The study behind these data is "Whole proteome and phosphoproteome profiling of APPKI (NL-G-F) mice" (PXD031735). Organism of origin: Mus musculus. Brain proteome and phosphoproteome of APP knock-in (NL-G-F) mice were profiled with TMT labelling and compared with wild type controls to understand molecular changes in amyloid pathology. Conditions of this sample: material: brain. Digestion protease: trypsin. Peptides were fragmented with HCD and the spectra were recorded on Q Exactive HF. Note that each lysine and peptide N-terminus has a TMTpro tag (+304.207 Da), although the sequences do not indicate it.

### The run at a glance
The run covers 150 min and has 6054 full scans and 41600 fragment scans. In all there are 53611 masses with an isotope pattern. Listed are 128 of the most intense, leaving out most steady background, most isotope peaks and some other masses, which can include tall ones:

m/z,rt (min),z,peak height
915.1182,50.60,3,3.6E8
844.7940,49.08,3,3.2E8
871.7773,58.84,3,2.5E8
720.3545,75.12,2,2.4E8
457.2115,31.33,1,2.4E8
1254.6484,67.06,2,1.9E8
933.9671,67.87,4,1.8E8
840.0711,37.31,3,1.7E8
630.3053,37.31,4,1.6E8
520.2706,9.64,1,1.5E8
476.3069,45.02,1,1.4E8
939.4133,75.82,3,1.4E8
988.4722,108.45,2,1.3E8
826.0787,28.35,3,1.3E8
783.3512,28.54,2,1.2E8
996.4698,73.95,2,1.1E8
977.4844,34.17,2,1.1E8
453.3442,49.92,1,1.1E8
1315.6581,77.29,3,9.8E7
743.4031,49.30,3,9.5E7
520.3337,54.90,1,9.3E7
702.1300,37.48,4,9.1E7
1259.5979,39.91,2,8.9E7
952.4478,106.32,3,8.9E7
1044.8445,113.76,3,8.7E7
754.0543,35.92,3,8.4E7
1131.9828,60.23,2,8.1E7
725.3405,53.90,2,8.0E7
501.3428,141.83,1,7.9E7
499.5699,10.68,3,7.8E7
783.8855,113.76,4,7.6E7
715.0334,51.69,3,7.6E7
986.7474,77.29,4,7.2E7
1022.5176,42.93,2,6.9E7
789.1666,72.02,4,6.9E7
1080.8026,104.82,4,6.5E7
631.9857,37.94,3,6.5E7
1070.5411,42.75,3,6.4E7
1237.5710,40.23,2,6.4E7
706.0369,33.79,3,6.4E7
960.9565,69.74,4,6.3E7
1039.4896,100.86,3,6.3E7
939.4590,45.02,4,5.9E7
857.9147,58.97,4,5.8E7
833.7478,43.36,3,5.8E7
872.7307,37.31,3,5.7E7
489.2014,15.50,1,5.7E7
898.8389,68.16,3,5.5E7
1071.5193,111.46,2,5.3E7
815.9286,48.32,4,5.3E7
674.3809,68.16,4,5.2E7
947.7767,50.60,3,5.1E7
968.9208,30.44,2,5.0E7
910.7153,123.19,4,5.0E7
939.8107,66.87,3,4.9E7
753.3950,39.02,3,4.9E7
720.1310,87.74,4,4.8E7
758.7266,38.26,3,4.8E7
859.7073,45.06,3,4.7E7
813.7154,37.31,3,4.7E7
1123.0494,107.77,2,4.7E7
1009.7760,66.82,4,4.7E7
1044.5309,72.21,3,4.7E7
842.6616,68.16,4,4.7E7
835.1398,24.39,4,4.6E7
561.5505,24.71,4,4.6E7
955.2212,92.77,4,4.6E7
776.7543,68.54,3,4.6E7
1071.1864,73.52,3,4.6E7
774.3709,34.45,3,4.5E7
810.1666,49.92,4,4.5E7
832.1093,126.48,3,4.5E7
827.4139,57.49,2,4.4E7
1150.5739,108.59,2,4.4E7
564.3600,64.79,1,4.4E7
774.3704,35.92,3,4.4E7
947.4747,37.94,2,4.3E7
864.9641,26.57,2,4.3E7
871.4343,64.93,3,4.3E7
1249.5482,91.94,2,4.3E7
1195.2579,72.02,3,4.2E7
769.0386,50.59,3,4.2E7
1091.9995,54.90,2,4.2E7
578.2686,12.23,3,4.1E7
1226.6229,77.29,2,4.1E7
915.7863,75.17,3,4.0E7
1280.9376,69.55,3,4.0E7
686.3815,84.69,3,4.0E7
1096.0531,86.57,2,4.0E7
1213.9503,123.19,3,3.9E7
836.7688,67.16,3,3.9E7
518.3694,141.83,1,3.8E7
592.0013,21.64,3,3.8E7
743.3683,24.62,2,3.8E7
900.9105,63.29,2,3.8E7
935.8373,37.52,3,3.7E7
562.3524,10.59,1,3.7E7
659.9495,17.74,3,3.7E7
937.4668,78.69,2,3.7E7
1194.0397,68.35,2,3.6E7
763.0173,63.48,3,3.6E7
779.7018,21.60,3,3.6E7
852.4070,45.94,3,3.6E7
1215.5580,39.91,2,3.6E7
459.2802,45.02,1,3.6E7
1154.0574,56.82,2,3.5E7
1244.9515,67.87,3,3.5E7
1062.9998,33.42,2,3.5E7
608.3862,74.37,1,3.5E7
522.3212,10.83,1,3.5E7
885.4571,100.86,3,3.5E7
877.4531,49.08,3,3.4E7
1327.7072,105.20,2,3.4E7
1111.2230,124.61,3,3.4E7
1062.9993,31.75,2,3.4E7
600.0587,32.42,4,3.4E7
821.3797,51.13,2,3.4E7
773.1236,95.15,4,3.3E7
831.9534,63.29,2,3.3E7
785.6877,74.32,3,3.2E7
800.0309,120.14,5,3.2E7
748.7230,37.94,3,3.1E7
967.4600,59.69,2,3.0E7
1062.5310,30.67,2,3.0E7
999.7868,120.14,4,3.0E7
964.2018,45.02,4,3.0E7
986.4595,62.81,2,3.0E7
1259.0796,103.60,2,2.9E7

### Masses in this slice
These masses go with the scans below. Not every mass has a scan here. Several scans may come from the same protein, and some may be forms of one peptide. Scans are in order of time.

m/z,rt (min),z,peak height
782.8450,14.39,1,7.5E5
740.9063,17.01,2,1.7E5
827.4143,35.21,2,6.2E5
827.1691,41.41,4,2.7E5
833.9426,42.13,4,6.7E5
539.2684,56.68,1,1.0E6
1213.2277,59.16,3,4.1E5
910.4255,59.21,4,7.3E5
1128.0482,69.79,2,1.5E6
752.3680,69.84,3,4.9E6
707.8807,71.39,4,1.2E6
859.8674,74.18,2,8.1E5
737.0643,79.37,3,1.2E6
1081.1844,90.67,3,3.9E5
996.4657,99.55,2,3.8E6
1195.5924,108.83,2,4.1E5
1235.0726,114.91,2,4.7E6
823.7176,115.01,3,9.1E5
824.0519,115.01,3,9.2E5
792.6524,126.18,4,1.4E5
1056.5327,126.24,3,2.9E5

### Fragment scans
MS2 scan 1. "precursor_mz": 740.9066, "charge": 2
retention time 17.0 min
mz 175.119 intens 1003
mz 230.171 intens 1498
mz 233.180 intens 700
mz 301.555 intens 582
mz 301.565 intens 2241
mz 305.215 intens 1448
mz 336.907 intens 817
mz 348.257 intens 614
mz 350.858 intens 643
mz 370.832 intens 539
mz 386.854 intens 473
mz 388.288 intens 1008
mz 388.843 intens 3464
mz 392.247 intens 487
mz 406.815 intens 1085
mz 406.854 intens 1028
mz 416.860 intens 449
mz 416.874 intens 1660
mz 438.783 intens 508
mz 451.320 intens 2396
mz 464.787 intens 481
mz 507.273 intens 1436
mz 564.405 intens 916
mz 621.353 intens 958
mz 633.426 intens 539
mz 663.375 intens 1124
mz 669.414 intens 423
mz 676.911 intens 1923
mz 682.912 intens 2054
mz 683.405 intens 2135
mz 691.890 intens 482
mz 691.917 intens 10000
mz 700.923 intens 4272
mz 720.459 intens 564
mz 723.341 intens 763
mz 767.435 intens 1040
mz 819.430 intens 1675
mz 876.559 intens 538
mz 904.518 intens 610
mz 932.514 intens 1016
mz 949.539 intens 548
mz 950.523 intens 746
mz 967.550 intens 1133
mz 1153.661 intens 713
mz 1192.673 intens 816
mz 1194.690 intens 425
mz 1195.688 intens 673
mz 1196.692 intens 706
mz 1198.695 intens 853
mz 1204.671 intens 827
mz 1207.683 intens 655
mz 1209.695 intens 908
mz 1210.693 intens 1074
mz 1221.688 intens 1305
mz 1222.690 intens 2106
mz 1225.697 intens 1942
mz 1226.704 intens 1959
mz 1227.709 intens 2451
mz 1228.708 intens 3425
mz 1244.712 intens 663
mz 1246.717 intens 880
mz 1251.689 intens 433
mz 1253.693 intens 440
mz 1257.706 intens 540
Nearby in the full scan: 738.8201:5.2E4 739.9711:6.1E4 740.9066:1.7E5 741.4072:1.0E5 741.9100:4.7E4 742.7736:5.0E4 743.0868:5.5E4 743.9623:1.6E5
Ions assigned: {"451.320": "y(1) +K", "564.405": "y(2) +L", "392.247": "b(1) +S", "507.273": "b(2) +D", "663.375": "b(3) +R", "633.426": "y(3)-H3PO4", "720.459": "y(4)-H3PO4", "876.559": "y(5)-H3PO4", "438.783": "y(5)-H3PO4^2", "819.430": "b(5)-H3PO4", "932.514": "b(6)-H3PO4", "691.917": "prec-H3PO4^2", "305.215": "whole tag"}
Candidate: SDRSS[Phospho]LK, probability 85%; SDRS[Phospho]SLK, probability 15%

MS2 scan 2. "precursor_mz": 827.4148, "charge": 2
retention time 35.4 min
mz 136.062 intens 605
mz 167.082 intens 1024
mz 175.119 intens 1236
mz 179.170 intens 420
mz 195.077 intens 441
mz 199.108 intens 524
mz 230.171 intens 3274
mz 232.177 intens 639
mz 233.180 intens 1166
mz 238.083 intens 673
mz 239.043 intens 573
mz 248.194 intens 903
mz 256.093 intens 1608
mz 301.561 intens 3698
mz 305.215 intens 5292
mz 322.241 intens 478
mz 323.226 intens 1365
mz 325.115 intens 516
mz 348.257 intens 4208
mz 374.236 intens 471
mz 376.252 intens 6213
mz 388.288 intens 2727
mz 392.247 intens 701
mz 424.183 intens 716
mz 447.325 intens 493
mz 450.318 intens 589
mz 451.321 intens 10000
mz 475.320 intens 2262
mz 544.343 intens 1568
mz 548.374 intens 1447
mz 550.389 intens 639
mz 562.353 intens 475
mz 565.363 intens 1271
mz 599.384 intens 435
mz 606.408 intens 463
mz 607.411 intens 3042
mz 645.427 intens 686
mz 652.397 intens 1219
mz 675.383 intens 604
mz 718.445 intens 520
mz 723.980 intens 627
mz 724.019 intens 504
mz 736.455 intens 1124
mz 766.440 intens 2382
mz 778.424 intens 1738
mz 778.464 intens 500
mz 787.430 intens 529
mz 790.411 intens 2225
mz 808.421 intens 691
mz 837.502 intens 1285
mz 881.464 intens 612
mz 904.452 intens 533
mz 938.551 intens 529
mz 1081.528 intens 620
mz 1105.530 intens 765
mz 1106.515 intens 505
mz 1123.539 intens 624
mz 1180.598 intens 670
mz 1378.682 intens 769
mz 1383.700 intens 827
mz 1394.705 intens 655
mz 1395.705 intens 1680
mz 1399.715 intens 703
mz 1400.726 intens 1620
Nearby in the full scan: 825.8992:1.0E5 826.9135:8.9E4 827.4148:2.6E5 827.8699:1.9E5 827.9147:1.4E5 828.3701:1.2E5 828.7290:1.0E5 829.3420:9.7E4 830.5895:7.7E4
Ions assigned: {"451.321": "y(1) +K", "565.363": "y(2) +N", "652.397": "y(3) +S", "766.440": "y(4) +N", "881.464": "y(5) +D", "376.252": "b(1) +A", "475.320": "b(2) +V", "1081.528": "y(7)-H3PO4", "1180.598": "y(8)-H3PO4", "544.343": "b(3)-H3PO4", "675.383": "b(4)-H3PO4", "790.411": "b(5)-H3PO4", "904.452": "b(6)-H3PO4", "1105.530": "b(8)-H3PO4", "348.257": "a(1)", "447.325": "a(2)", "778.424": "prec-H3PO4^2", "305.215": "whole tag"}
Candidate: AVS[Phospho]MDNSNK, probability 99%

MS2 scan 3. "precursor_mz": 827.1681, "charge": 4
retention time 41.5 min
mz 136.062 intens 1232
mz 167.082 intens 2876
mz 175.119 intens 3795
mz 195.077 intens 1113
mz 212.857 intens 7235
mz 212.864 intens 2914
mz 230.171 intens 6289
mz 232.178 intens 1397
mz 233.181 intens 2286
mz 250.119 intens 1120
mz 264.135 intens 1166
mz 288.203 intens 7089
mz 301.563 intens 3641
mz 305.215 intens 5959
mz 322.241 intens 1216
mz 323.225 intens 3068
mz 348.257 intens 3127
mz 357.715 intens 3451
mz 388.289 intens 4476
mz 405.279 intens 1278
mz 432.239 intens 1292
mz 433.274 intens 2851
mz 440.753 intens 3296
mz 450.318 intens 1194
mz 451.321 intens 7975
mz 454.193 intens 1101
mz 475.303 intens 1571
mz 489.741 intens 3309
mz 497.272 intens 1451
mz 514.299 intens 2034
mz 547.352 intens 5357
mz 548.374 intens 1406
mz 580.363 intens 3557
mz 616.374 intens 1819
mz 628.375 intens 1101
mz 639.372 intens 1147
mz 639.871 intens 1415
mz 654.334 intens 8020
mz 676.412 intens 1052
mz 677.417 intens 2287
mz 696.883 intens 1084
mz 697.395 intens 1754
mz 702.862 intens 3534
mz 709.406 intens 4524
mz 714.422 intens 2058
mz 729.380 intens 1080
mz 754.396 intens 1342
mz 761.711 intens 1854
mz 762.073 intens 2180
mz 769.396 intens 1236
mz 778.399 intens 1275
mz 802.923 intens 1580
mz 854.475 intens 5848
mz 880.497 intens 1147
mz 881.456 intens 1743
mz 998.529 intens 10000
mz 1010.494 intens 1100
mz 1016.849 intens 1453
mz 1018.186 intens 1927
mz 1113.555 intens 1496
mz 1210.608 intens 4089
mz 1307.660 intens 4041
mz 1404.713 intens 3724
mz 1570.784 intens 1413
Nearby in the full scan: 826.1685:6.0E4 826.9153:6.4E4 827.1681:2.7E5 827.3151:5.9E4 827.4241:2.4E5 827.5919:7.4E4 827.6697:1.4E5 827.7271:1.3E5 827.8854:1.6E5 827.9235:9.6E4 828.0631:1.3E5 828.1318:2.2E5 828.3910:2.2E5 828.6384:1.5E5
Ions assigned: {"451.321": "y(1) +K", "580.363": "y(2) +E", "709.406": "y(3) +E", "881.456": "y(5) +GD", "1010.494": "y(6) +E", "433.274": "b(1) +Q", "547.352": "b(4)^2 +KID", "639.372": "b(6)-H3PO4^2", "696.883": "b(7)-H3PO4^2", "754.396": "b(8)-H3PO4^2", "405.279": "a(1)", "305.215": "whole tag", "639.871": "b(6)-H3PO4^2+i"}
Candidate: QKIDS[Phospho]DDDEEKEGDEEK, probability 99%

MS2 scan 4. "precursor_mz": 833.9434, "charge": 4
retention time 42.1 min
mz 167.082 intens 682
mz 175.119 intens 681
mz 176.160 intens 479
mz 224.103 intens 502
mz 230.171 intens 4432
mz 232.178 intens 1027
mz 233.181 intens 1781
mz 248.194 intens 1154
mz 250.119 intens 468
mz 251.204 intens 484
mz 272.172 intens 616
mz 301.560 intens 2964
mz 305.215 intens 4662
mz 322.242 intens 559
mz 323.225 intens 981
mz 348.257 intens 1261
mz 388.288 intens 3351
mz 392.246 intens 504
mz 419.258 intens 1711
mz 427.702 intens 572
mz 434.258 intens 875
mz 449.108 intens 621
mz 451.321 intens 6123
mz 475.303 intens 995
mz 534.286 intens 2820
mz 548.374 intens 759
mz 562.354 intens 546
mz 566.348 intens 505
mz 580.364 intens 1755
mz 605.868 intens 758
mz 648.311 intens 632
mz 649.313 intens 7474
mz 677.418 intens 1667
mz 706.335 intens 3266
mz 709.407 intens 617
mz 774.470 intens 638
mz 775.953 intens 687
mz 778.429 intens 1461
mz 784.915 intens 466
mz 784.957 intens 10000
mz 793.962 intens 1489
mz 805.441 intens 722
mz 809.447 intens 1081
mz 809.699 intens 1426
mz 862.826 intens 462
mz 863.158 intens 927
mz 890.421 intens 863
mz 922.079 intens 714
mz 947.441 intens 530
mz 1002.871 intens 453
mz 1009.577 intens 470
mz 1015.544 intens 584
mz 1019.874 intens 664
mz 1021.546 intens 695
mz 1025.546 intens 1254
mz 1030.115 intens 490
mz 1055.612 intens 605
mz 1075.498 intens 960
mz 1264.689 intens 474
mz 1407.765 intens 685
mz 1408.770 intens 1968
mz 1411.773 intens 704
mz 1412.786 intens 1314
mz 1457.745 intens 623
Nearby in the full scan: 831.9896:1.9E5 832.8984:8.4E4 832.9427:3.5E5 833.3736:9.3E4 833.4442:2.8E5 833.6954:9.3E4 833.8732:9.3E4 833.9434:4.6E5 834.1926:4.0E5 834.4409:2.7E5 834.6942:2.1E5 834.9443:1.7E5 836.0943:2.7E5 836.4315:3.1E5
Ions assigned: {"451.321": "y(1) +K", "580.364": "y(2) +E", "709.407": "y(3) +E", "1457.745": "y(18)^2", "419.258": "b(1) +N", "534.286": "b(2) +D", "649.313": "b(3) +D", "706.335": "b(4) +G", "890.421": "b(6) +PS", "947.441": "b(7) +G", "1075.498": "b(8) +Q", "562.354": "y(2)-H2O", "778.429": "y(4)-H3PO4", "605.868": "y(5)-H3PO4^2", "922.079": "y(8)-H3PO4^2", "1030.115": "y(10)-H3PO4^2", "1408.770": "y(18)-H3PO4^2", "809.447": "prec-H3PO4^4", "305.215": "whole tag", "809.699": "prec-H3PO4^4+i"}
Candidate: NDDGPSGQTSESLKKS[Phospho]EEK, probability 95%

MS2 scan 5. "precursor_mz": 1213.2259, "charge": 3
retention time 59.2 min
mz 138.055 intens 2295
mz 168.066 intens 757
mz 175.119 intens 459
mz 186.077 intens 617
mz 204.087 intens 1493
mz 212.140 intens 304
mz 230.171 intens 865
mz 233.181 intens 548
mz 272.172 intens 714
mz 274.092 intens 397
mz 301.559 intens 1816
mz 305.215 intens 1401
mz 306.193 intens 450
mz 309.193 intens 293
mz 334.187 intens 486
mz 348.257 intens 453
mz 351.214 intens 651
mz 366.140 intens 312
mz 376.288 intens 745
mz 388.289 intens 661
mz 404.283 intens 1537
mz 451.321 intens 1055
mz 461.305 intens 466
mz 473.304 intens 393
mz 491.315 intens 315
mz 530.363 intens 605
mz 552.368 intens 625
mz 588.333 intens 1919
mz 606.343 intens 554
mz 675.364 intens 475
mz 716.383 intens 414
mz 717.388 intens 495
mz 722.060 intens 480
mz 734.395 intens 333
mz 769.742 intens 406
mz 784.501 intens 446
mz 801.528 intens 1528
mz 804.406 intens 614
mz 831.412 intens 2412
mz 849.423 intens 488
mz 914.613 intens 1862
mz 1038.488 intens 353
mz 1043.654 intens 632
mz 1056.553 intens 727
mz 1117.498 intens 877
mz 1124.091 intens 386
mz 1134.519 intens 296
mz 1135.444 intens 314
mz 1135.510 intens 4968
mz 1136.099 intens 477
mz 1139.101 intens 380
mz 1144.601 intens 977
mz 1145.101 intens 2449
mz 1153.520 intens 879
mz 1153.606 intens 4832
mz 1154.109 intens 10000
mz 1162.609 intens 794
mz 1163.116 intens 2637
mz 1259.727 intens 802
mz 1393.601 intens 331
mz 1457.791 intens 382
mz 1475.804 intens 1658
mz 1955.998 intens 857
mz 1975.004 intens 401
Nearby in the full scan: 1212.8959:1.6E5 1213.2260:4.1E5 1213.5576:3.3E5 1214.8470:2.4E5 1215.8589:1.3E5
Ions assigned: {"175.119": "y(1) +R", "272.172": "y(2) +P", "801.528": "y(4) +PK", "914.613": "y(5) +L", "1043.654": "y(6) +E", "1259.727": "y(8) +SE", "1475.804": "y(10) +SE", "404.283": "b(1) +V", "491.315": "b(2) +S", "606.343": "b(3) +D", "784.501": "y(4)-NH3", "1457.791": "y(10)-H2O", "1955.998": "y(15)-H3PO4", "1056.553": "y(16)-H3PO4^2", "1153.606": "y(18)-H3PO4^2", "473.304": "b(2)-H2O", "588.333": "b(3)-H2O", "675.364": "b(4)-H3PO4", "804.406": "b(5)-H3PO4", "1135.510": "b(8)-H3PO4", "376.288": "a(1)", "351.214": "int. PPR", "305.215": "whole tag", "1154.109": "y(18)-H3PO4^2+i"}
Candidate: VSDS[Phospho]ESEDPPRPQAS[Phospho]DSESEELPKPR picked at isotope +1, probability 80%; VSDSES[Phospho]EDPPRPQAS[Phospho]DSESEELPKPR picked at isotope +1, probability 10%

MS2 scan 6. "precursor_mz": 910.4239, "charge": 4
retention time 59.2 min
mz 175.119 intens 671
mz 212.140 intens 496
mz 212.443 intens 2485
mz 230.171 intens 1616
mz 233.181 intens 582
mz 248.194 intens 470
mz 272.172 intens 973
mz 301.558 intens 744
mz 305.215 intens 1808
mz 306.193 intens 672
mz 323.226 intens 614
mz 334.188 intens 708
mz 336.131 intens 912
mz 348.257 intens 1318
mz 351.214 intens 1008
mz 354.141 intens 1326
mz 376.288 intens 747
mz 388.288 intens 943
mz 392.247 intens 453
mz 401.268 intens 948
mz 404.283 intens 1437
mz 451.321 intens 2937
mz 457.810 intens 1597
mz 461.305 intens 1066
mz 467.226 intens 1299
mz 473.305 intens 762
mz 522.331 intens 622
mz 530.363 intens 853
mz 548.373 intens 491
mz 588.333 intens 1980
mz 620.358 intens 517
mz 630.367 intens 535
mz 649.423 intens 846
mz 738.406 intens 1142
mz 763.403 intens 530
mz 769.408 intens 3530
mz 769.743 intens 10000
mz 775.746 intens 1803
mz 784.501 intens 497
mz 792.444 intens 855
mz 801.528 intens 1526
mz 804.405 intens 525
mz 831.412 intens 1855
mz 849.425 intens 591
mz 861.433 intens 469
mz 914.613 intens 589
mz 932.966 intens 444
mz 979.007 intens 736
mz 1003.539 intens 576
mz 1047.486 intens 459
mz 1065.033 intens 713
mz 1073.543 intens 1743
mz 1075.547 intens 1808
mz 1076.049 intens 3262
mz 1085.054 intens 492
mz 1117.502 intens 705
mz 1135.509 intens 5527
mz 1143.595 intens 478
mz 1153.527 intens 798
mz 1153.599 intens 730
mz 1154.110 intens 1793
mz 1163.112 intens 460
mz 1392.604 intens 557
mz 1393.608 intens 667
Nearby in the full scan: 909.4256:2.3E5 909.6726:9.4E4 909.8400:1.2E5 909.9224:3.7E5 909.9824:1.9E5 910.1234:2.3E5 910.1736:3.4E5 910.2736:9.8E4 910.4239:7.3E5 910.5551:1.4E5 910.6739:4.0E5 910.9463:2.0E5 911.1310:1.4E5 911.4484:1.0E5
Ions assigned: {"175.119": "y(1) +R", "272.172": "y(2) +P", "801.528": "y(4) +PK", "401.268": "y(4)^2", "914.613": "y(5) +L", "457.810": "y(5)^2", "522.331": "y(6)^2 +E", "630.367": "y(8)^2 +SE", "738.406": "y(10)^2 +SE", "404.283": "b(1) +V", "784.501": "y(4)-NH3", "1153.599": "y(18)-H3PO4^2", "473.305": "b(2)-H3PO4", "588.333": "b(3)-H3PO4", "804.405": "b(5)-H3PO4", "1135.509": "b(8)-H3PO4", "376.288": "a(1)", "351.214": "int. PPR", "305.215": "whole tag", "1154.110": "y(18)-H3PO4^2+i"}
Candidate: VS[Phospho]DSESEDPPRPQAS[Phospho]DSESEELPKPR picked at isotope +2, probability 70%; VSDS[Phospho]ESEDPPRPQAS[Phospho]DSESEELPKPR picked at isotope +2, probability 5%; VS[Phospho]DSESEDPPRPQASDS[Phospho]ESEELPKPR picked at isotope +2, probability 5%

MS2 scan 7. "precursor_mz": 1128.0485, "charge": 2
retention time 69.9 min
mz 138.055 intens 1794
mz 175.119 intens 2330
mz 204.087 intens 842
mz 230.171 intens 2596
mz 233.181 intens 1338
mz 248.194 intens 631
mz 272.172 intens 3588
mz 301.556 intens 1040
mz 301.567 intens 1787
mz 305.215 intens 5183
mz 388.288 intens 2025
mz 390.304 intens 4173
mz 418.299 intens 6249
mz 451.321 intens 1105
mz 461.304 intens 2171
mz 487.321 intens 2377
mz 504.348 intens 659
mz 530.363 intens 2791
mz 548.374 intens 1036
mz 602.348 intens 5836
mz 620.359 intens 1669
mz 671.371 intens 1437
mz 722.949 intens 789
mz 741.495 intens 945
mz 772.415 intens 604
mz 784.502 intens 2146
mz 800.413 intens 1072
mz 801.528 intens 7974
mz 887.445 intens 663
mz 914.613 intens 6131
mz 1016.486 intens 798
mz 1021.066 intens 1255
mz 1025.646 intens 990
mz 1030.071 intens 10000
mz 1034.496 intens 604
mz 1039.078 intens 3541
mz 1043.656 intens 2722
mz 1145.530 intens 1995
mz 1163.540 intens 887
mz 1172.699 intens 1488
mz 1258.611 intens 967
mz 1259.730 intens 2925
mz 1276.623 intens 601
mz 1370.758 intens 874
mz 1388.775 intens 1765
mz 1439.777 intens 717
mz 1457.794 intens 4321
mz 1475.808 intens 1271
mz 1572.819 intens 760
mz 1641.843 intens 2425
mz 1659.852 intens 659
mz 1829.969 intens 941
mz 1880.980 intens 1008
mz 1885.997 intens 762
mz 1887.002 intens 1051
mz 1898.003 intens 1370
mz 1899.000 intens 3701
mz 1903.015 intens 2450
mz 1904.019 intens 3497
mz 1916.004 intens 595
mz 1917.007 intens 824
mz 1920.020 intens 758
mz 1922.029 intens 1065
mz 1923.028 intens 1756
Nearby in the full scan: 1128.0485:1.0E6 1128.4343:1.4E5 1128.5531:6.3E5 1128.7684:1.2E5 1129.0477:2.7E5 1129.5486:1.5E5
Ions assigned: {"175.119": "y(1) +R", "272.172": "y(2) +P", "801.528": "y(4) +PK", "914.613": "y(5) +L", "1043.656": "y(6) +E", "1172.699": "y(7) +E", "1259.730": "y(8) +S", "1388.775": "y(9) +E", "418.299": "b(1) +I", "784.502": "y(4)-NH3", "1025.646": "y(6)-H2O", "1370.758": "y(9)-H2O", "1457.794": "y(10)-H3PO4", "1572.819": "y(11)-H3PO4", "487.321": "b(2)-H3PO4", "602.348": "b(3)-H3PO4", "390.304": "a(1)", "530.363": "int. PK", "305.215": "whole tag"}
Candidate: IS[Phospho]DS[Phospho]ESEELPKPR, probability 99%

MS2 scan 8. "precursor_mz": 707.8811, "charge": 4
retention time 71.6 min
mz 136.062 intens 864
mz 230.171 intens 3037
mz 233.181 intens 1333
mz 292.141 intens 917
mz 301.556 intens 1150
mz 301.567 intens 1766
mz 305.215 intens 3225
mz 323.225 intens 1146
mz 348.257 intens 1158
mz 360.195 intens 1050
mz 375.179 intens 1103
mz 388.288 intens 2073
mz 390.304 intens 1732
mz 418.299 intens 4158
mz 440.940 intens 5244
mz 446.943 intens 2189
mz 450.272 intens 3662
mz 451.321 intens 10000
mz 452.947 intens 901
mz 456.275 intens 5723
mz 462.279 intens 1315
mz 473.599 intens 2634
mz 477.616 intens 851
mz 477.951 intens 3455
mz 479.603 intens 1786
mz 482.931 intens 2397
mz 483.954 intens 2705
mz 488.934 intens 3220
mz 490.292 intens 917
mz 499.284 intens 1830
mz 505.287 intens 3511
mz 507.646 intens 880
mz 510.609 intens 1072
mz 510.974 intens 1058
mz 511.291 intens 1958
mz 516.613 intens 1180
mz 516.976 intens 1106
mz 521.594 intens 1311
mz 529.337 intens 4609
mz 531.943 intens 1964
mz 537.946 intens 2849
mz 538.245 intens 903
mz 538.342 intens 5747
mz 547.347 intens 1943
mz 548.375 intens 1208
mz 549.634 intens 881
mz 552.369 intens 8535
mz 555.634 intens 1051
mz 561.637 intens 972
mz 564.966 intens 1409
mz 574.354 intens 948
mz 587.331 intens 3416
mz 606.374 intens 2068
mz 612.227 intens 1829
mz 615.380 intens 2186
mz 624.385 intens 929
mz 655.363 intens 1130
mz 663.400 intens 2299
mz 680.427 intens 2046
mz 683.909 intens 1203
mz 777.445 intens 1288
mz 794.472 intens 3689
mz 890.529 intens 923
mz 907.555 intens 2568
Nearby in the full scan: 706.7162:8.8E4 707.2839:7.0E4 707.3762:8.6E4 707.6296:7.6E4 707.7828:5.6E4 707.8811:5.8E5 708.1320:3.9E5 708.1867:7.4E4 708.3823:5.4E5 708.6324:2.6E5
Ions assigned: {"451.321": "y(1) +K", "552.369": "y(2) +T", "680.427": "y(3) +Q", "794.472": "y(4) +N", "907.555": "y(5) +L", "418.299": "b(1) +I", "521.594": "b(8)^3", "663.400": "y(3)-NH3", "777.445": "y(4)-NH3", "890.529": "y(5)-NH3", "574.354": "b(3)-H3PO4", "587.331": "b(5)-H3PO4^2", "390.304": "a(1)", "292.141": "int. PGH", "360.195": "int. M[Oxidation]VI", "538.245": "int. PGHM[Oxidation]V", "305.215": "whole tag"}
Candidate: ISS[Phospho]KS[Phospho]PGHM[Oxidation]VILNQTK, probability 60%; IS[Phospho]SKS[Phospho]PGHM[Oxidation]VILNQTK, probability 35%

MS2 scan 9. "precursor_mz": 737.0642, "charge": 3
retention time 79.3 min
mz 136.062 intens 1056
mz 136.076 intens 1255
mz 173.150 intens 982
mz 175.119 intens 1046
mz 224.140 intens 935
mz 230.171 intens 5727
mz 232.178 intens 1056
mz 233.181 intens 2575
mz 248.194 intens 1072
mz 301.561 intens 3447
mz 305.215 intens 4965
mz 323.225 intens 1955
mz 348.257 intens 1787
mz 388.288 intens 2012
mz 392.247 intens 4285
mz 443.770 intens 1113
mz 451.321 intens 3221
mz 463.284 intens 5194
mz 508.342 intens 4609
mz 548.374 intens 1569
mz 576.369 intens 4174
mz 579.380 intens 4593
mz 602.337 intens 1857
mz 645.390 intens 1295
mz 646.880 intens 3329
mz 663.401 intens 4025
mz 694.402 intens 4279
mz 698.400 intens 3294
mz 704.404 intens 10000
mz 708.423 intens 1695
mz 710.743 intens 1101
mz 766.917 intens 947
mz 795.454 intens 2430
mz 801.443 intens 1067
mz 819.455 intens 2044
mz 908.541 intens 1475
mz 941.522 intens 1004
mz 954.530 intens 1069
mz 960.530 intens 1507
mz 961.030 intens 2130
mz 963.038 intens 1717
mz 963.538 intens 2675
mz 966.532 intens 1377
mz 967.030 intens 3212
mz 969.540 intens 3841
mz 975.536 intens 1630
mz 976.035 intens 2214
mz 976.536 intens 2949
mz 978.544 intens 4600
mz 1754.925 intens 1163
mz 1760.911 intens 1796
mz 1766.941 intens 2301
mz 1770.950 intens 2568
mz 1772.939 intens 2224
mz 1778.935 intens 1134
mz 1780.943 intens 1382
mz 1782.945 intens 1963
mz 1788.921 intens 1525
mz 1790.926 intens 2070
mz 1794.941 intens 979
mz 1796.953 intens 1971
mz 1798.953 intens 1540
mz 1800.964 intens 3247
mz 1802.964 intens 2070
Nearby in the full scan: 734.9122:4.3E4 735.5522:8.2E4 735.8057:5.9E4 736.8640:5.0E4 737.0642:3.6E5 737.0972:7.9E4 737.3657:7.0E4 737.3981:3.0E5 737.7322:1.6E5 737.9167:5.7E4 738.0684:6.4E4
Ions assigned: {"451.321": "y(1) +K", "508.342": "y(2) +G", "579.380": "y(3) +A", "708.423": "y(4) +E", "795.454": "y(5) +S", "908.541": "y(6) +L", "646.880": "y(9)^2 +LRD", "392.247": "b(1) +S", "463.284": "b(2) +A", "576.369": "b(3) +L", "663.401": "b(4) +S", "645.390": "b(4)-H2O", "819.455": "b(6)-H3PO4", "602.337": "b(9)-H3PO4^2", "766.917": "b(12)-H3PO4^2", "548.374": "a(3)", "704.404": "prec-H3PO4^3", "305.215": "whole tag"}
Candidate: SALSSS[Phospho]LRDLSEAGK, probability 85%; SALSS[Phospho]SLRDLSEAGK, probability 15%

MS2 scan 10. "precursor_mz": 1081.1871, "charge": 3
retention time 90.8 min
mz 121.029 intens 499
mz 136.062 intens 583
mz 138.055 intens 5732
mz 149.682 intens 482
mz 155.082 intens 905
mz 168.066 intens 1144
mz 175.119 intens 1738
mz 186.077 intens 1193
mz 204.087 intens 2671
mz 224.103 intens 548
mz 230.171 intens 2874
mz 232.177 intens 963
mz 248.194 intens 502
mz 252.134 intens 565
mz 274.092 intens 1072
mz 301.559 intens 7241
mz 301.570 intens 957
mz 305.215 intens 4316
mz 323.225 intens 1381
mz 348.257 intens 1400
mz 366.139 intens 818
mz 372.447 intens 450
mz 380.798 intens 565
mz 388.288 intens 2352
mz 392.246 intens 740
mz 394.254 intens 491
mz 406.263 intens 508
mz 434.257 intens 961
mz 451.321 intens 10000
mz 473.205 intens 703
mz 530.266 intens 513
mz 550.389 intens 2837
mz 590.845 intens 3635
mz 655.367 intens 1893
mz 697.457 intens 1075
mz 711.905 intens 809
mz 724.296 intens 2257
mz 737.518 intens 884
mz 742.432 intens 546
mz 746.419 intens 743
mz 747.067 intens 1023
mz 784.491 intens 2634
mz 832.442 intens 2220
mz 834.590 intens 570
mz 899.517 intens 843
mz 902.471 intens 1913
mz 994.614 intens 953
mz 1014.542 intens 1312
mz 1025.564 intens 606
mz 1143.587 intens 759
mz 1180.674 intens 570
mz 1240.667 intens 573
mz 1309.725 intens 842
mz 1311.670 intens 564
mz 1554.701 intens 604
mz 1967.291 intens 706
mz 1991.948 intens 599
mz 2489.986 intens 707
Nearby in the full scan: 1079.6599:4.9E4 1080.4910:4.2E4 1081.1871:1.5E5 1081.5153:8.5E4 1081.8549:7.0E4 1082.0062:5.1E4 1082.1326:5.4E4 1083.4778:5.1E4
Ions assigned: {"451.321": "y(1) +K", "550.389": "y(2) +V", "697.457": "y(3) +F", "784.491": "y(4) +S", "899.517": "y(5) +D", "1014.542": "y(6) +D", "1143.587": "y(7) +E", "737.518": "b(1) +K", "994.614": "b(3) +QE", "1180.674": "b(5) +AD", "590.845": "b(5)^2", "1309.725": "b(6) +E", "655.367": "b(6)^2", "711.905": "b(7)^2 +L", "1311.670": "y(9)-H3PO4", "746.419": "b(8)-H3PO4^2", "832.442": "b(10)-H3PO4^2", "305.215": "whole tag"}
Candidate: KQEADELS[Phospho]GDAS[Phospho]VEDDSFVK, probability 99%

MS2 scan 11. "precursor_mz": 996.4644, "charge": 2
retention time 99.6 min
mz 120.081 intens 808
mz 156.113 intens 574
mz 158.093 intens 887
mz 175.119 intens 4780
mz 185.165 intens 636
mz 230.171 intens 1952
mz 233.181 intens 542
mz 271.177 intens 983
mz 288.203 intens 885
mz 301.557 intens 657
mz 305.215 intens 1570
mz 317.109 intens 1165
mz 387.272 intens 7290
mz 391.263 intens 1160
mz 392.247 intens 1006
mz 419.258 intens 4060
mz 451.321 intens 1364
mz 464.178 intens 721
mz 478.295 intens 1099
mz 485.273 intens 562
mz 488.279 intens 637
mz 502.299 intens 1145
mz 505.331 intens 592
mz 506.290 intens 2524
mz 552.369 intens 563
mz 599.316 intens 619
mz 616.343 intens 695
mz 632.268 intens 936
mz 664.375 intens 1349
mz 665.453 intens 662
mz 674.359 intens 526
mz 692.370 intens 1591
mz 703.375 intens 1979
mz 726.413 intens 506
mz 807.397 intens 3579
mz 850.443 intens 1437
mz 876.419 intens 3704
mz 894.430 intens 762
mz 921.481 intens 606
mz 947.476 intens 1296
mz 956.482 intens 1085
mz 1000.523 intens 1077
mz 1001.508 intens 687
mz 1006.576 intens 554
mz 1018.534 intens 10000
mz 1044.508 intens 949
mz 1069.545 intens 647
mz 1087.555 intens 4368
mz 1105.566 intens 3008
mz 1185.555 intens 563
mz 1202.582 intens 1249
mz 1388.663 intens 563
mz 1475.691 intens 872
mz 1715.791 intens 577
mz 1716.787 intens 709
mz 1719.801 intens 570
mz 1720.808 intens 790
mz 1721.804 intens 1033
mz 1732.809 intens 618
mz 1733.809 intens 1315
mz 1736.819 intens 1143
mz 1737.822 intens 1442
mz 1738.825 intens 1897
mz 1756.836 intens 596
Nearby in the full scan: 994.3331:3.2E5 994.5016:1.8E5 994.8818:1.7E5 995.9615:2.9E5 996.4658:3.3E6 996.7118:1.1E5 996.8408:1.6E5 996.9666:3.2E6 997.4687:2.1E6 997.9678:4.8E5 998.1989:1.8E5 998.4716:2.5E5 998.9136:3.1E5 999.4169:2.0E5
Ions assigned: {"175.119": "y(1) +R", "288.203": "y(2) +I", "387.272": "y(3) +V", "502.299": "y(4) +D", "616.343": "y(5) +N", "703.375": "y(6) +S", "850.443": "y(7) +F", "921.481": "y(8) +A", "1018.534": "y(9) +P", "419.258": "b(1) +N", "506.290": "b(2) +S", "692.370": "b(3) +W", "807.397": "b(4) +D", "158.093": "y(1)-NH3", "271.177": "y(2)-NH3", "485.273": "y(4)-NH3", "599.316": "y(5)-NH3", "1000.523": "y(9)-H2O", "1001.508": "y(9)-NH3", "1087.555": "y(10)-H3PO4", "1202.582": "y(11)-H3PO4", "1388.663": "y(12)-H3PO4", "1475.691": "y(13)-H3PO4", "488.279": "b(2)-H2O", "674.359": "b(3)-H2O", "876.419": "b(5)-H3PO4", "1044.508": "b(7)-H3PO4", "391.263": "a(1)", "478.295": "a(2)", "664.375": "a(3)", "947.476": "prec-H3PO4^2", "317.109": "int. SND", "464.178": "int. FSND", "632.268": "int. PAFSND", "120.081": "immonium F", "305.215": "whole tag"}
Candidate: NSWDS[Phospho]PAFSNDVIR, probability 99%

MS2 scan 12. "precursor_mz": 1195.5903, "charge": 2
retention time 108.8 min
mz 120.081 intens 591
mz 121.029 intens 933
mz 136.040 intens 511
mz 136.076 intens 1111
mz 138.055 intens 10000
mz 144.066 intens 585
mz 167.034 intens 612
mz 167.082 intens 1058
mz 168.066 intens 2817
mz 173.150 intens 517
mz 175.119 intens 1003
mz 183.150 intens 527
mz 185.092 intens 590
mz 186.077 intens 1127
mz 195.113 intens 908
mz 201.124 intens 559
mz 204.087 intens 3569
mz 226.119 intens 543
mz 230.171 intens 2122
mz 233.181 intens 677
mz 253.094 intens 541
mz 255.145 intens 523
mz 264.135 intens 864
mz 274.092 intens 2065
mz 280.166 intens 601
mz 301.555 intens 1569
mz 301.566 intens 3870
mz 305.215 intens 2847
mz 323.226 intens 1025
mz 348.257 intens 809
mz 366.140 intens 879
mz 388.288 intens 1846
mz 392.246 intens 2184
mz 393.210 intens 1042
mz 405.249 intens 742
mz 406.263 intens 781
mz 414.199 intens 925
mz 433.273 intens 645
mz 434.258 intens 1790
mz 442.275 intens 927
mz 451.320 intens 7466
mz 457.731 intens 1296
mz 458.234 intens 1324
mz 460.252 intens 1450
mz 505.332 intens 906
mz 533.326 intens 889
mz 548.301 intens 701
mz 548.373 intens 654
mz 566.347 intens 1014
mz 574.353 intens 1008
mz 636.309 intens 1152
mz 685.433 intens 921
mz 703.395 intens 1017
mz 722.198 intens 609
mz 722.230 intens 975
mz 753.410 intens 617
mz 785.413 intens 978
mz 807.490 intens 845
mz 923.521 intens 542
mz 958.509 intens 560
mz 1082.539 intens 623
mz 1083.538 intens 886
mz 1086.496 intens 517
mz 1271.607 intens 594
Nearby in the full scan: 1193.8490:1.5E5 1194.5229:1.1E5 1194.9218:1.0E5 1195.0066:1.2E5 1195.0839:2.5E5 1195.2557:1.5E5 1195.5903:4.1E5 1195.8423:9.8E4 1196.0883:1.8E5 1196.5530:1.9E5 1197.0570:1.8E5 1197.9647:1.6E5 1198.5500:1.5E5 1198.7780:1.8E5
Ions assigned: {"451.320": "y(1) +K", "566.347": "y(2) +D", "807.490": "y(4) +LQ", "392.246": "b(1) +S", "505.332": "b(2) +L", "574.353": "b(3)-H3PO4", "703.395": "b(4)-H3PO4", "1082.539": "b(7)-H3PO4", "136.076": "immonium Y", "305.215": "whole tag", "1083.538": "b(7)-H3PO4+i"}
Candidate: SLS[Phospho]ESYELSSDLQDK picked at isotope +1, probability 80%; SLSES[Phospho]YELSSDLQDK picked at isotope +1, probability 15%

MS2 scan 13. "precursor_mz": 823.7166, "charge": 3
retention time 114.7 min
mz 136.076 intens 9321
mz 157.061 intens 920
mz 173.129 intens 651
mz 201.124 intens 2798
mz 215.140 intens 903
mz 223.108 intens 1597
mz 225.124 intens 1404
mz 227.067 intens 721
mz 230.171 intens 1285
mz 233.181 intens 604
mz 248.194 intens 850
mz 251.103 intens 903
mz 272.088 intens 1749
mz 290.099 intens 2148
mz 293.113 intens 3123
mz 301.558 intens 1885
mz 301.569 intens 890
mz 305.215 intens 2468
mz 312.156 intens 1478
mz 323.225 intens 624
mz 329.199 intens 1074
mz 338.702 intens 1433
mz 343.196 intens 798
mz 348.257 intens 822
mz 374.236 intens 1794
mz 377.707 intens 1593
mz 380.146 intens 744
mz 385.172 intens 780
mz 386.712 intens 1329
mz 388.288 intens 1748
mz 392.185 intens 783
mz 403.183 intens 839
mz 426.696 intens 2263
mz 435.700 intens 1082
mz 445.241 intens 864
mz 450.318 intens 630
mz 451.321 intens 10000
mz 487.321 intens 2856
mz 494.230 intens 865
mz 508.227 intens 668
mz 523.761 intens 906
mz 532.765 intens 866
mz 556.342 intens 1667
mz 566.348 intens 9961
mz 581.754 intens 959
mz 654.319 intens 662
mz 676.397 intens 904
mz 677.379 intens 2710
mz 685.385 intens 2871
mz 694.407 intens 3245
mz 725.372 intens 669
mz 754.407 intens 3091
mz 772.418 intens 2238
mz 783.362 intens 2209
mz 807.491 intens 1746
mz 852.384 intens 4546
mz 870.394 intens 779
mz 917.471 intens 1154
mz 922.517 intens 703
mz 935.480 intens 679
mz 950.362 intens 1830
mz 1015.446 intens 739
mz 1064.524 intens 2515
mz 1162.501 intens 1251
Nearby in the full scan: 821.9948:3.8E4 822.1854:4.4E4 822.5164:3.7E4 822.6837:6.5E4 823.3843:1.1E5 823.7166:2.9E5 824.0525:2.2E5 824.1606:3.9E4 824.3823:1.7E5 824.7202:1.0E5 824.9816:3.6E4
Ions assigned: {"451.321": "y(1) +K", "566.348": "y(2) +D", "694.407": "y(3) +Q", "807.491": "y(4) +L", "922.517": "y(5) +D", "676.397": "y(3)-H2O", "677.379": "y(3)-NH3", "338.702": "y(3)-H2O^2", "487.321": "b(2)-H3PO4", "654.319": "b(3)-H3PO4", "783.362": "b(4)-H3PO4", "870.394": "b(5)-H3PO4", "950.362": "b(5)-H2O", "1162.501": "b(7)-H3PO4", "173.129": "int. LS-CO", "201.124": "int. LS", "223.108": "int. SY-CO", "251.103": "int. SY", "272.088": "int. SSD-H2O", "290.099": "int. SSD", "293.113": "int. YE", "380.146": "int. ESY", "403.183": "int. LSSD", "136.076": "immonium Y", "305.215": "whole tag"}
Candidate: S[Phospho]LS[Phospho]ESYELSSDLQDK, probability 99%

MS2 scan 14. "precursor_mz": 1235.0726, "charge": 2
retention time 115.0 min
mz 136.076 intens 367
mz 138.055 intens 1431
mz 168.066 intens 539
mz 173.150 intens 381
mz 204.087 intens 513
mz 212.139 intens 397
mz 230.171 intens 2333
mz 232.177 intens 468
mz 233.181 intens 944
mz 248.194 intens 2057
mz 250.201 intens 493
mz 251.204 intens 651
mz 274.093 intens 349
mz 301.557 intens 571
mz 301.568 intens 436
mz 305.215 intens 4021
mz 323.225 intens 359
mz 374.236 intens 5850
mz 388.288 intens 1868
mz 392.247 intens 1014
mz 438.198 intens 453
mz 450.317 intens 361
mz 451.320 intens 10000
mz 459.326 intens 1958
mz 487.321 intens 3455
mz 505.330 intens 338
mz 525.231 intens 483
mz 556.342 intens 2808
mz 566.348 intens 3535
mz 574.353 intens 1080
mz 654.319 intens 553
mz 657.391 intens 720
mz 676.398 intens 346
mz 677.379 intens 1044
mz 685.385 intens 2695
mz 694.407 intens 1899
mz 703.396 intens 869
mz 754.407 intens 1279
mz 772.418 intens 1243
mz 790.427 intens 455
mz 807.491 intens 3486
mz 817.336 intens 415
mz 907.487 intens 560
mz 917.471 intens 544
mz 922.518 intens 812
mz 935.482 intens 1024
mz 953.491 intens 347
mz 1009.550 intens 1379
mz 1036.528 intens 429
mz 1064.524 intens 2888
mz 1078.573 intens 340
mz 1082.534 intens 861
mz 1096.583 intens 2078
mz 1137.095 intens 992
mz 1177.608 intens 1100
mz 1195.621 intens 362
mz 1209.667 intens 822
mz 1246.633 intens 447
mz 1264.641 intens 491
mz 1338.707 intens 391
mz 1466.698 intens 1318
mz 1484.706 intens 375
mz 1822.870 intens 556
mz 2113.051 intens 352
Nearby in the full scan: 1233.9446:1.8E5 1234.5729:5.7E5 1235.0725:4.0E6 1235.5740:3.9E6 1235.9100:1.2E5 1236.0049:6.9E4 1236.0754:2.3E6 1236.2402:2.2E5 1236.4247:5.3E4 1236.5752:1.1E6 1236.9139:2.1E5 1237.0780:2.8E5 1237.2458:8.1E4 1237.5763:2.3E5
The same neutral mass as scan 13, at another charge and at about the same time. A modification may sit on another residue here, which would move the fragments between the two sites. Recurring here: that scan's y(1), y(2), y(3), y(4) and y(5).
Ions assigned: {"451.320": "y(1) +K", "566.348": "y(2) +D", "694.407": "y(3) +Q", "807.491": "y(4) +L", "922.518": "y(5) +D", "1009.550": "y(6) +S", "1096.583": "y(7) +S", "1209.667": "y(8) +L", "1338.707": "y(9) +E", "392.247": "b(1) +S", "505.330": "b(2) +L", "676.398": "y(3)-H2O", "677.379": "y(3)-NH3", "1078.573": "y(7)-H2O", "487.321": "b(2)-H2O", "574.353": "b(3)-H3PO4", "654.319": "b(3)-H2O", "703.396": "b(4)-H3PO4", "790.427": "b(5)-H3PO4", "136.076": "immonium Y", "305.215": "whole tag"}
Candidate: SLS[Phospho]ESY[Phospho]ELSSDLQDK, probability 50%; S[Phospho]LSESY[Phospho]ELSSDLQDK, probability 30%; SLS[Phospho]ESYELS[Phospho]SDLQDK, probability 10%

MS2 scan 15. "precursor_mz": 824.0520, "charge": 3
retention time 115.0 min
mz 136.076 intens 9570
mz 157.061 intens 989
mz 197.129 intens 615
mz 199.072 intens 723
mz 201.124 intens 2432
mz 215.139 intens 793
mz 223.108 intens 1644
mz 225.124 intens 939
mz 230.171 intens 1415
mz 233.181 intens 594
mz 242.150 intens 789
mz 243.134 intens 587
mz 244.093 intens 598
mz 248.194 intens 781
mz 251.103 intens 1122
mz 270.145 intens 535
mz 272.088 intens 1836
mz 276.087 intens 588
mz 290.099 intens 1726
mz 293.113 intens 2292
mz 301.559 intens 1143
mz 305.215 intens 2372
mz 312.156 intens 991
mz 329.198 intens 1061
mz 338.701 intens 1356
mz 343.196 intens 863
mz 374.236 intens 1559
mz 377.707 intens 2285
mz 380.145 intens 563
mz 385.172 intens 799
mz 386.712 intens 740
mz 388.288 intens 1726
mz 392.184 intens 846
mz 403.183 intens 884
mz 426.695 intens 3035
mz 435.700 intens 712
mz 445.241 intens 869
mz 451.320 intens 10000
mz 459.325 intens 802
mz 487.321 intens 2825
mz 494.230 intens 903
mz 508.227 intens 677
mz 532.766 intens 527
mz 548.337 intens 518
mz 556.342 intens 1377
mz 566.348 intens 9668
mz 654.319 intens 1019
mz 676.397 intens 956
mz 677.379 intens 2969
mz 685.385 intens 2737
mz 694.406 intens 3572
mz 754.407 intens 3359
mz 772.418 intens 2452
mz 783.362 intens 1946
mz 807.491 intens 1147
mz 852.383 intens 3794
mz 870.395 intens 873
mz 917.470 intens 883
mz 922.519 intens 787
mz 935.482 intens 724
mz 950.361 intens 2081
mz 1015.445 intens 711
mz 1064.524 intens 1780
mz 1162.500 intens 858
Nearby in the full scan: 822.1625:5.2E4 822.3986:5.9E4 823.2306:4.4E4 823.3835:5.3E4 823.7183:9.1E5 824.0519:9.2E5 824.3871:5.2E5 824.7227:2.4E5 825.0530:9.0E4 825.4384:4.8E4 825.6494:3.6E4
Ions assigned: {"451.320": "y(1) +K", "566.348": "y(2) +D", "694.406": "y(3) +Q", "807.491": "y(4) +L", "922.519": "y(5) +D", "548.337": "y(2)-H2O", "676.397": "y(3)-H2O", "677.379": "y(3)-NH3", "338.701": "y(3)-H2O^2", "487.321": "b(2)-H3PO4", "654.319": "b(3)-H3PO4", "783.362": "b(4)-H3PO4", "870.395": "b(5)-H3PO4", "950.361": "b(5)-H2O", "1162.500": "b(7)-H3PO4", "201.124": "int. LS", "215.139": "int. EL-CO", "223.108": "int. SY-CO", "225.124": "int. EL-H2O", "242.150": "int. LQ", "243.134": "int. EL", "244.093": "int. QD", "251.103": "int. SY", "272.088": "int. SSD-H2O", "290.099": "int. SSD", "293.113": "int. YE", "380.145": "int. ESY", "403.183": "int. LSSD", "136.076": "immonium Y", "305.215": "whole tag"}
Candidate: S[Phospho]LS[Phospho]ESYELSSDLQDK picked at isotope +1, probability 99%

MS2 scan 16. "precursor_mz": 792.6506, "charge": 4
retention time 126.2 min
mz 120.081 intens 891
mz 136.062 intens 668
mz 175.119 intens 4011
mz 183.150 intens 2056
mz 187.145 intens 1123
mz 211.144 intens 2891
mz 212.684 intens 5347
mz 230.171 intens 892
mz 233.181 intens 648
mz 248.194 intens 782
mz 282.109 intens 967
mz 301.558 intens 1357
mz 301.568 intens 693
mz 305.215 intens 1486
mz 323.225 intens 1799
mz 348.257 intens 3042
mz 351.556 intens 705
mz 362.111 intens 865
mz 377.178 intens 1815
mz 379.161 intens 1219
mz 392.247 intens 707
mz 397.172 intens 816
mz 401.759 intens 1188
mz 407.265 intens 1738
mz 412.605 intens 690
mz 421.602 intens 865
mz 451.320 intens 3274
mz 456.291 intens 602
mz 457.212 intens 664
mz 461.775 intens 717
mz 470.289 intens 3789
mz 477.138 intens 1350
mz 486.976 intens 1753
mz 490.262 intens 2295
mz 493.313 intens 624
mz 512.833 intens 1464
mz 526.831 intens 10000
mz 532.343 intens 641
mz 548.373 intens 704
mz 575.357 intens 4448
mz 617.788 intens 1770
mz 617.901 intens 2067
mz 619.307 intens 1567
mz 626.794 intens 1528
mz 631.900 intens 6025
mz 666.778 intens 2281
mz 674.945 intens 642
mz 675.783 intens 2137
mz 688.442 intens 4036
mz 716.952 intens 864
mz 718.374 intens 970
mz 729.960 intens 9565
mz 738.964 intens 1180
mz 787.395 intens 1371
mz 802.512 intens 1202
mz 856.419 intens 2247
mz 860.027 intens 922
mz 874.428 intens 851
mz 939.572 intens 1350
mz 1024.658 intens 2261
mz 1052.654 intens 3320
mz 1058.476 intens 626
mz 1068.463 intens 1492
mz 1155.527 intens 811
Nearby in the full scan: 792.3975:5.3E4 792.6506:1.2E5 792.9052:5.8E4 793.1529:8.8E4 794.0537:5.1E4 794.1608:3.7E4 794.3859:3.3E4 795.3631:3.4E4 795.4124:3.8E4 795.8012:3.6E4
Ions assigned: {"175.119": "y(1) +R", "377.178": "y(3) +SD", "490.262": "y(4) +L", "619.307": "y(5) +E", "718.374": "y(6) +V", "802.512": "b(4)", "401.759": "b(4)^2", "939.572": "b(5) +H", "470.289": "b(5)^2", "1052.654": "b(6) +L", "526.831": "b(6)^2", "351.556": "b(6)^3", "575.357": "b(7)^2 +P", "631.900": "b(8)^2 +L", "421.602": "b(8)^3", "688.442": "b(9)^2 +L", "738.964": "b(10)^2 +T", "860.027": "b(12)^2 +IE", "787.395": "y(7)-H3PO4", "874.428": "y(8)-H3PO4", "675.783": "y(12)-H3PO4^2", "461.775": "b(5)-NH3^2", "729.960": "b(10)-H2O^2", "1024.658": "a(6)", "183.150": "int. LP-CO", "211.144": "int. LP", "362.111": "int. PPS[Phospho]", "477.138": "int. PPS[Phospho]D", "305.215": "whole tag"}
Candidate: LRVEHLPLLTIEPPS[Phospho]DSS[Phospho]VELSDR picked at isotope +1, probability 85%; LRVEHLPLLTIEPPSDS[Phospho]S[Phospho]VELSDR picked at isotope +1, probability 5%; LRVEHLPLLTIEPPS[Phospho]DS[Phospho]SVELSDR picked at isotope +1, probability 5%

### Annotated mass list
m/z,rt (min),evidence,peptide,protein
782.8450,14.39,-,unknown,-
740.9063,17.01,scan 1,SDRSS[Phospho]LK (site uncertain),Iqsec1 (or a close relative)
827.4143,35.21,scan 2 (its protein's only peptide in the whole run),AVS[Phospho]MDNSNK,Foxo3 (rests on one peptide)
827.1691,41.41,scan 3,QKIDS[Phospho]DDDEEKEGDEEK,Iws1
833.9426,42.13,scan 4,NDDGPSGQTSESLKKS[Phospho]EEK,Sltm
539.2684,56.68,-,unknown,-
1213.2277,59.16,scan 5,VSDS[Phospho]ESEDPPRPQAS[Phospho]DSESEELPKPR picked at isotope +1 (site uncertain),Iws1
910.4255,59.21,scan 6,VS[Phospho]DSESEDPPRPQAS[Phospho]DSESEELPKPR picked at isotope +2 (site uncertain),Iws1
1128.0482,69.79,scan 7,IS[Phospho]DS[Phospho]ESEELPKPR,Iws1
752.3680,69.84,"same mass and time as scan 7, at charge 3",IS[Phospho]DS[Phospho]ESEELPKPR,Iws1
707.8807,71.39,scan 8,ISS[Phospho]KS[Phospho]PGHM[Oxidation]VILNQTK (site uncertain),Sltm
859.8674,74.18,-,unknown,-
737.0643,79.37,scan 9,SALSSS[Phospho]LRDLSEAGK (site uncertain),Iqsec1
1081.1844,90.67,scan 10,KQEADELS[Phospho]GDAS[Phospho]VEDDSFVK,Sltm
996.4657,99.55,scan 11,NSWDS[Phospho]PAFSNDVIR,Iqsec1
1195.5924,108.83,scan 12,SLS[Phospho]ESYELSSDLQDK picked at isotope +1 (site uncertain),Iqsec1
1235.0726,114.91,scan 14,SLS[Phospho]ESY[Phospho]ELSSDLQDK (site uncertain),Iqsec1
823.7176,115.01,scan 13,S[Phospho]LS[Phospho]ESYELSSDLQDK,Iqsec1
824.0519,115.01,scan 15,S[Phospho]LS[Phospho]ESYELSSDLQDK picked at isotope +1,Iqsec1
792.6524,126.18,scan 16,LRVEHLPLLTIEPPS[Phospho]DSS[Phospho]VELSDR picked at isotope +1 (site uncertain),Iqsec1
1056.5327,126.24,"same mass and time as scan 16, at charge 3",LRVEHLPLLTIEPPS[Phospho]DSS[Phospho]VELSDR picked at isotope +1 (site uncertain),Iqsec1

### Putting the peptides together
- Scans 1, 9, 11, 12, 13, 14, 15 and 16: 5 peptides of IQ motif and SEC7 domain-containing protein 1 (Iqsec1, Q8R0S2). These scans cover residues 104-118, 370-400, 509-522 and 918-932 of its 961 residues. 1 of the peptides could also come from a close relative.
- Scans 3, 5, 6 and 7: 3 peptides of Protein IWS1 homolog (Iws1, Q8C1D8). These scans cover residues 182-220 and 317-333 of its 766 residues.
- Scans 4, 8 and 10: 3 peptides of SAFB-like transcription modulator (Sltm, Q8CH25). These scans cover residues 86-105, 527-545 and 548-563 of its 1031 residues.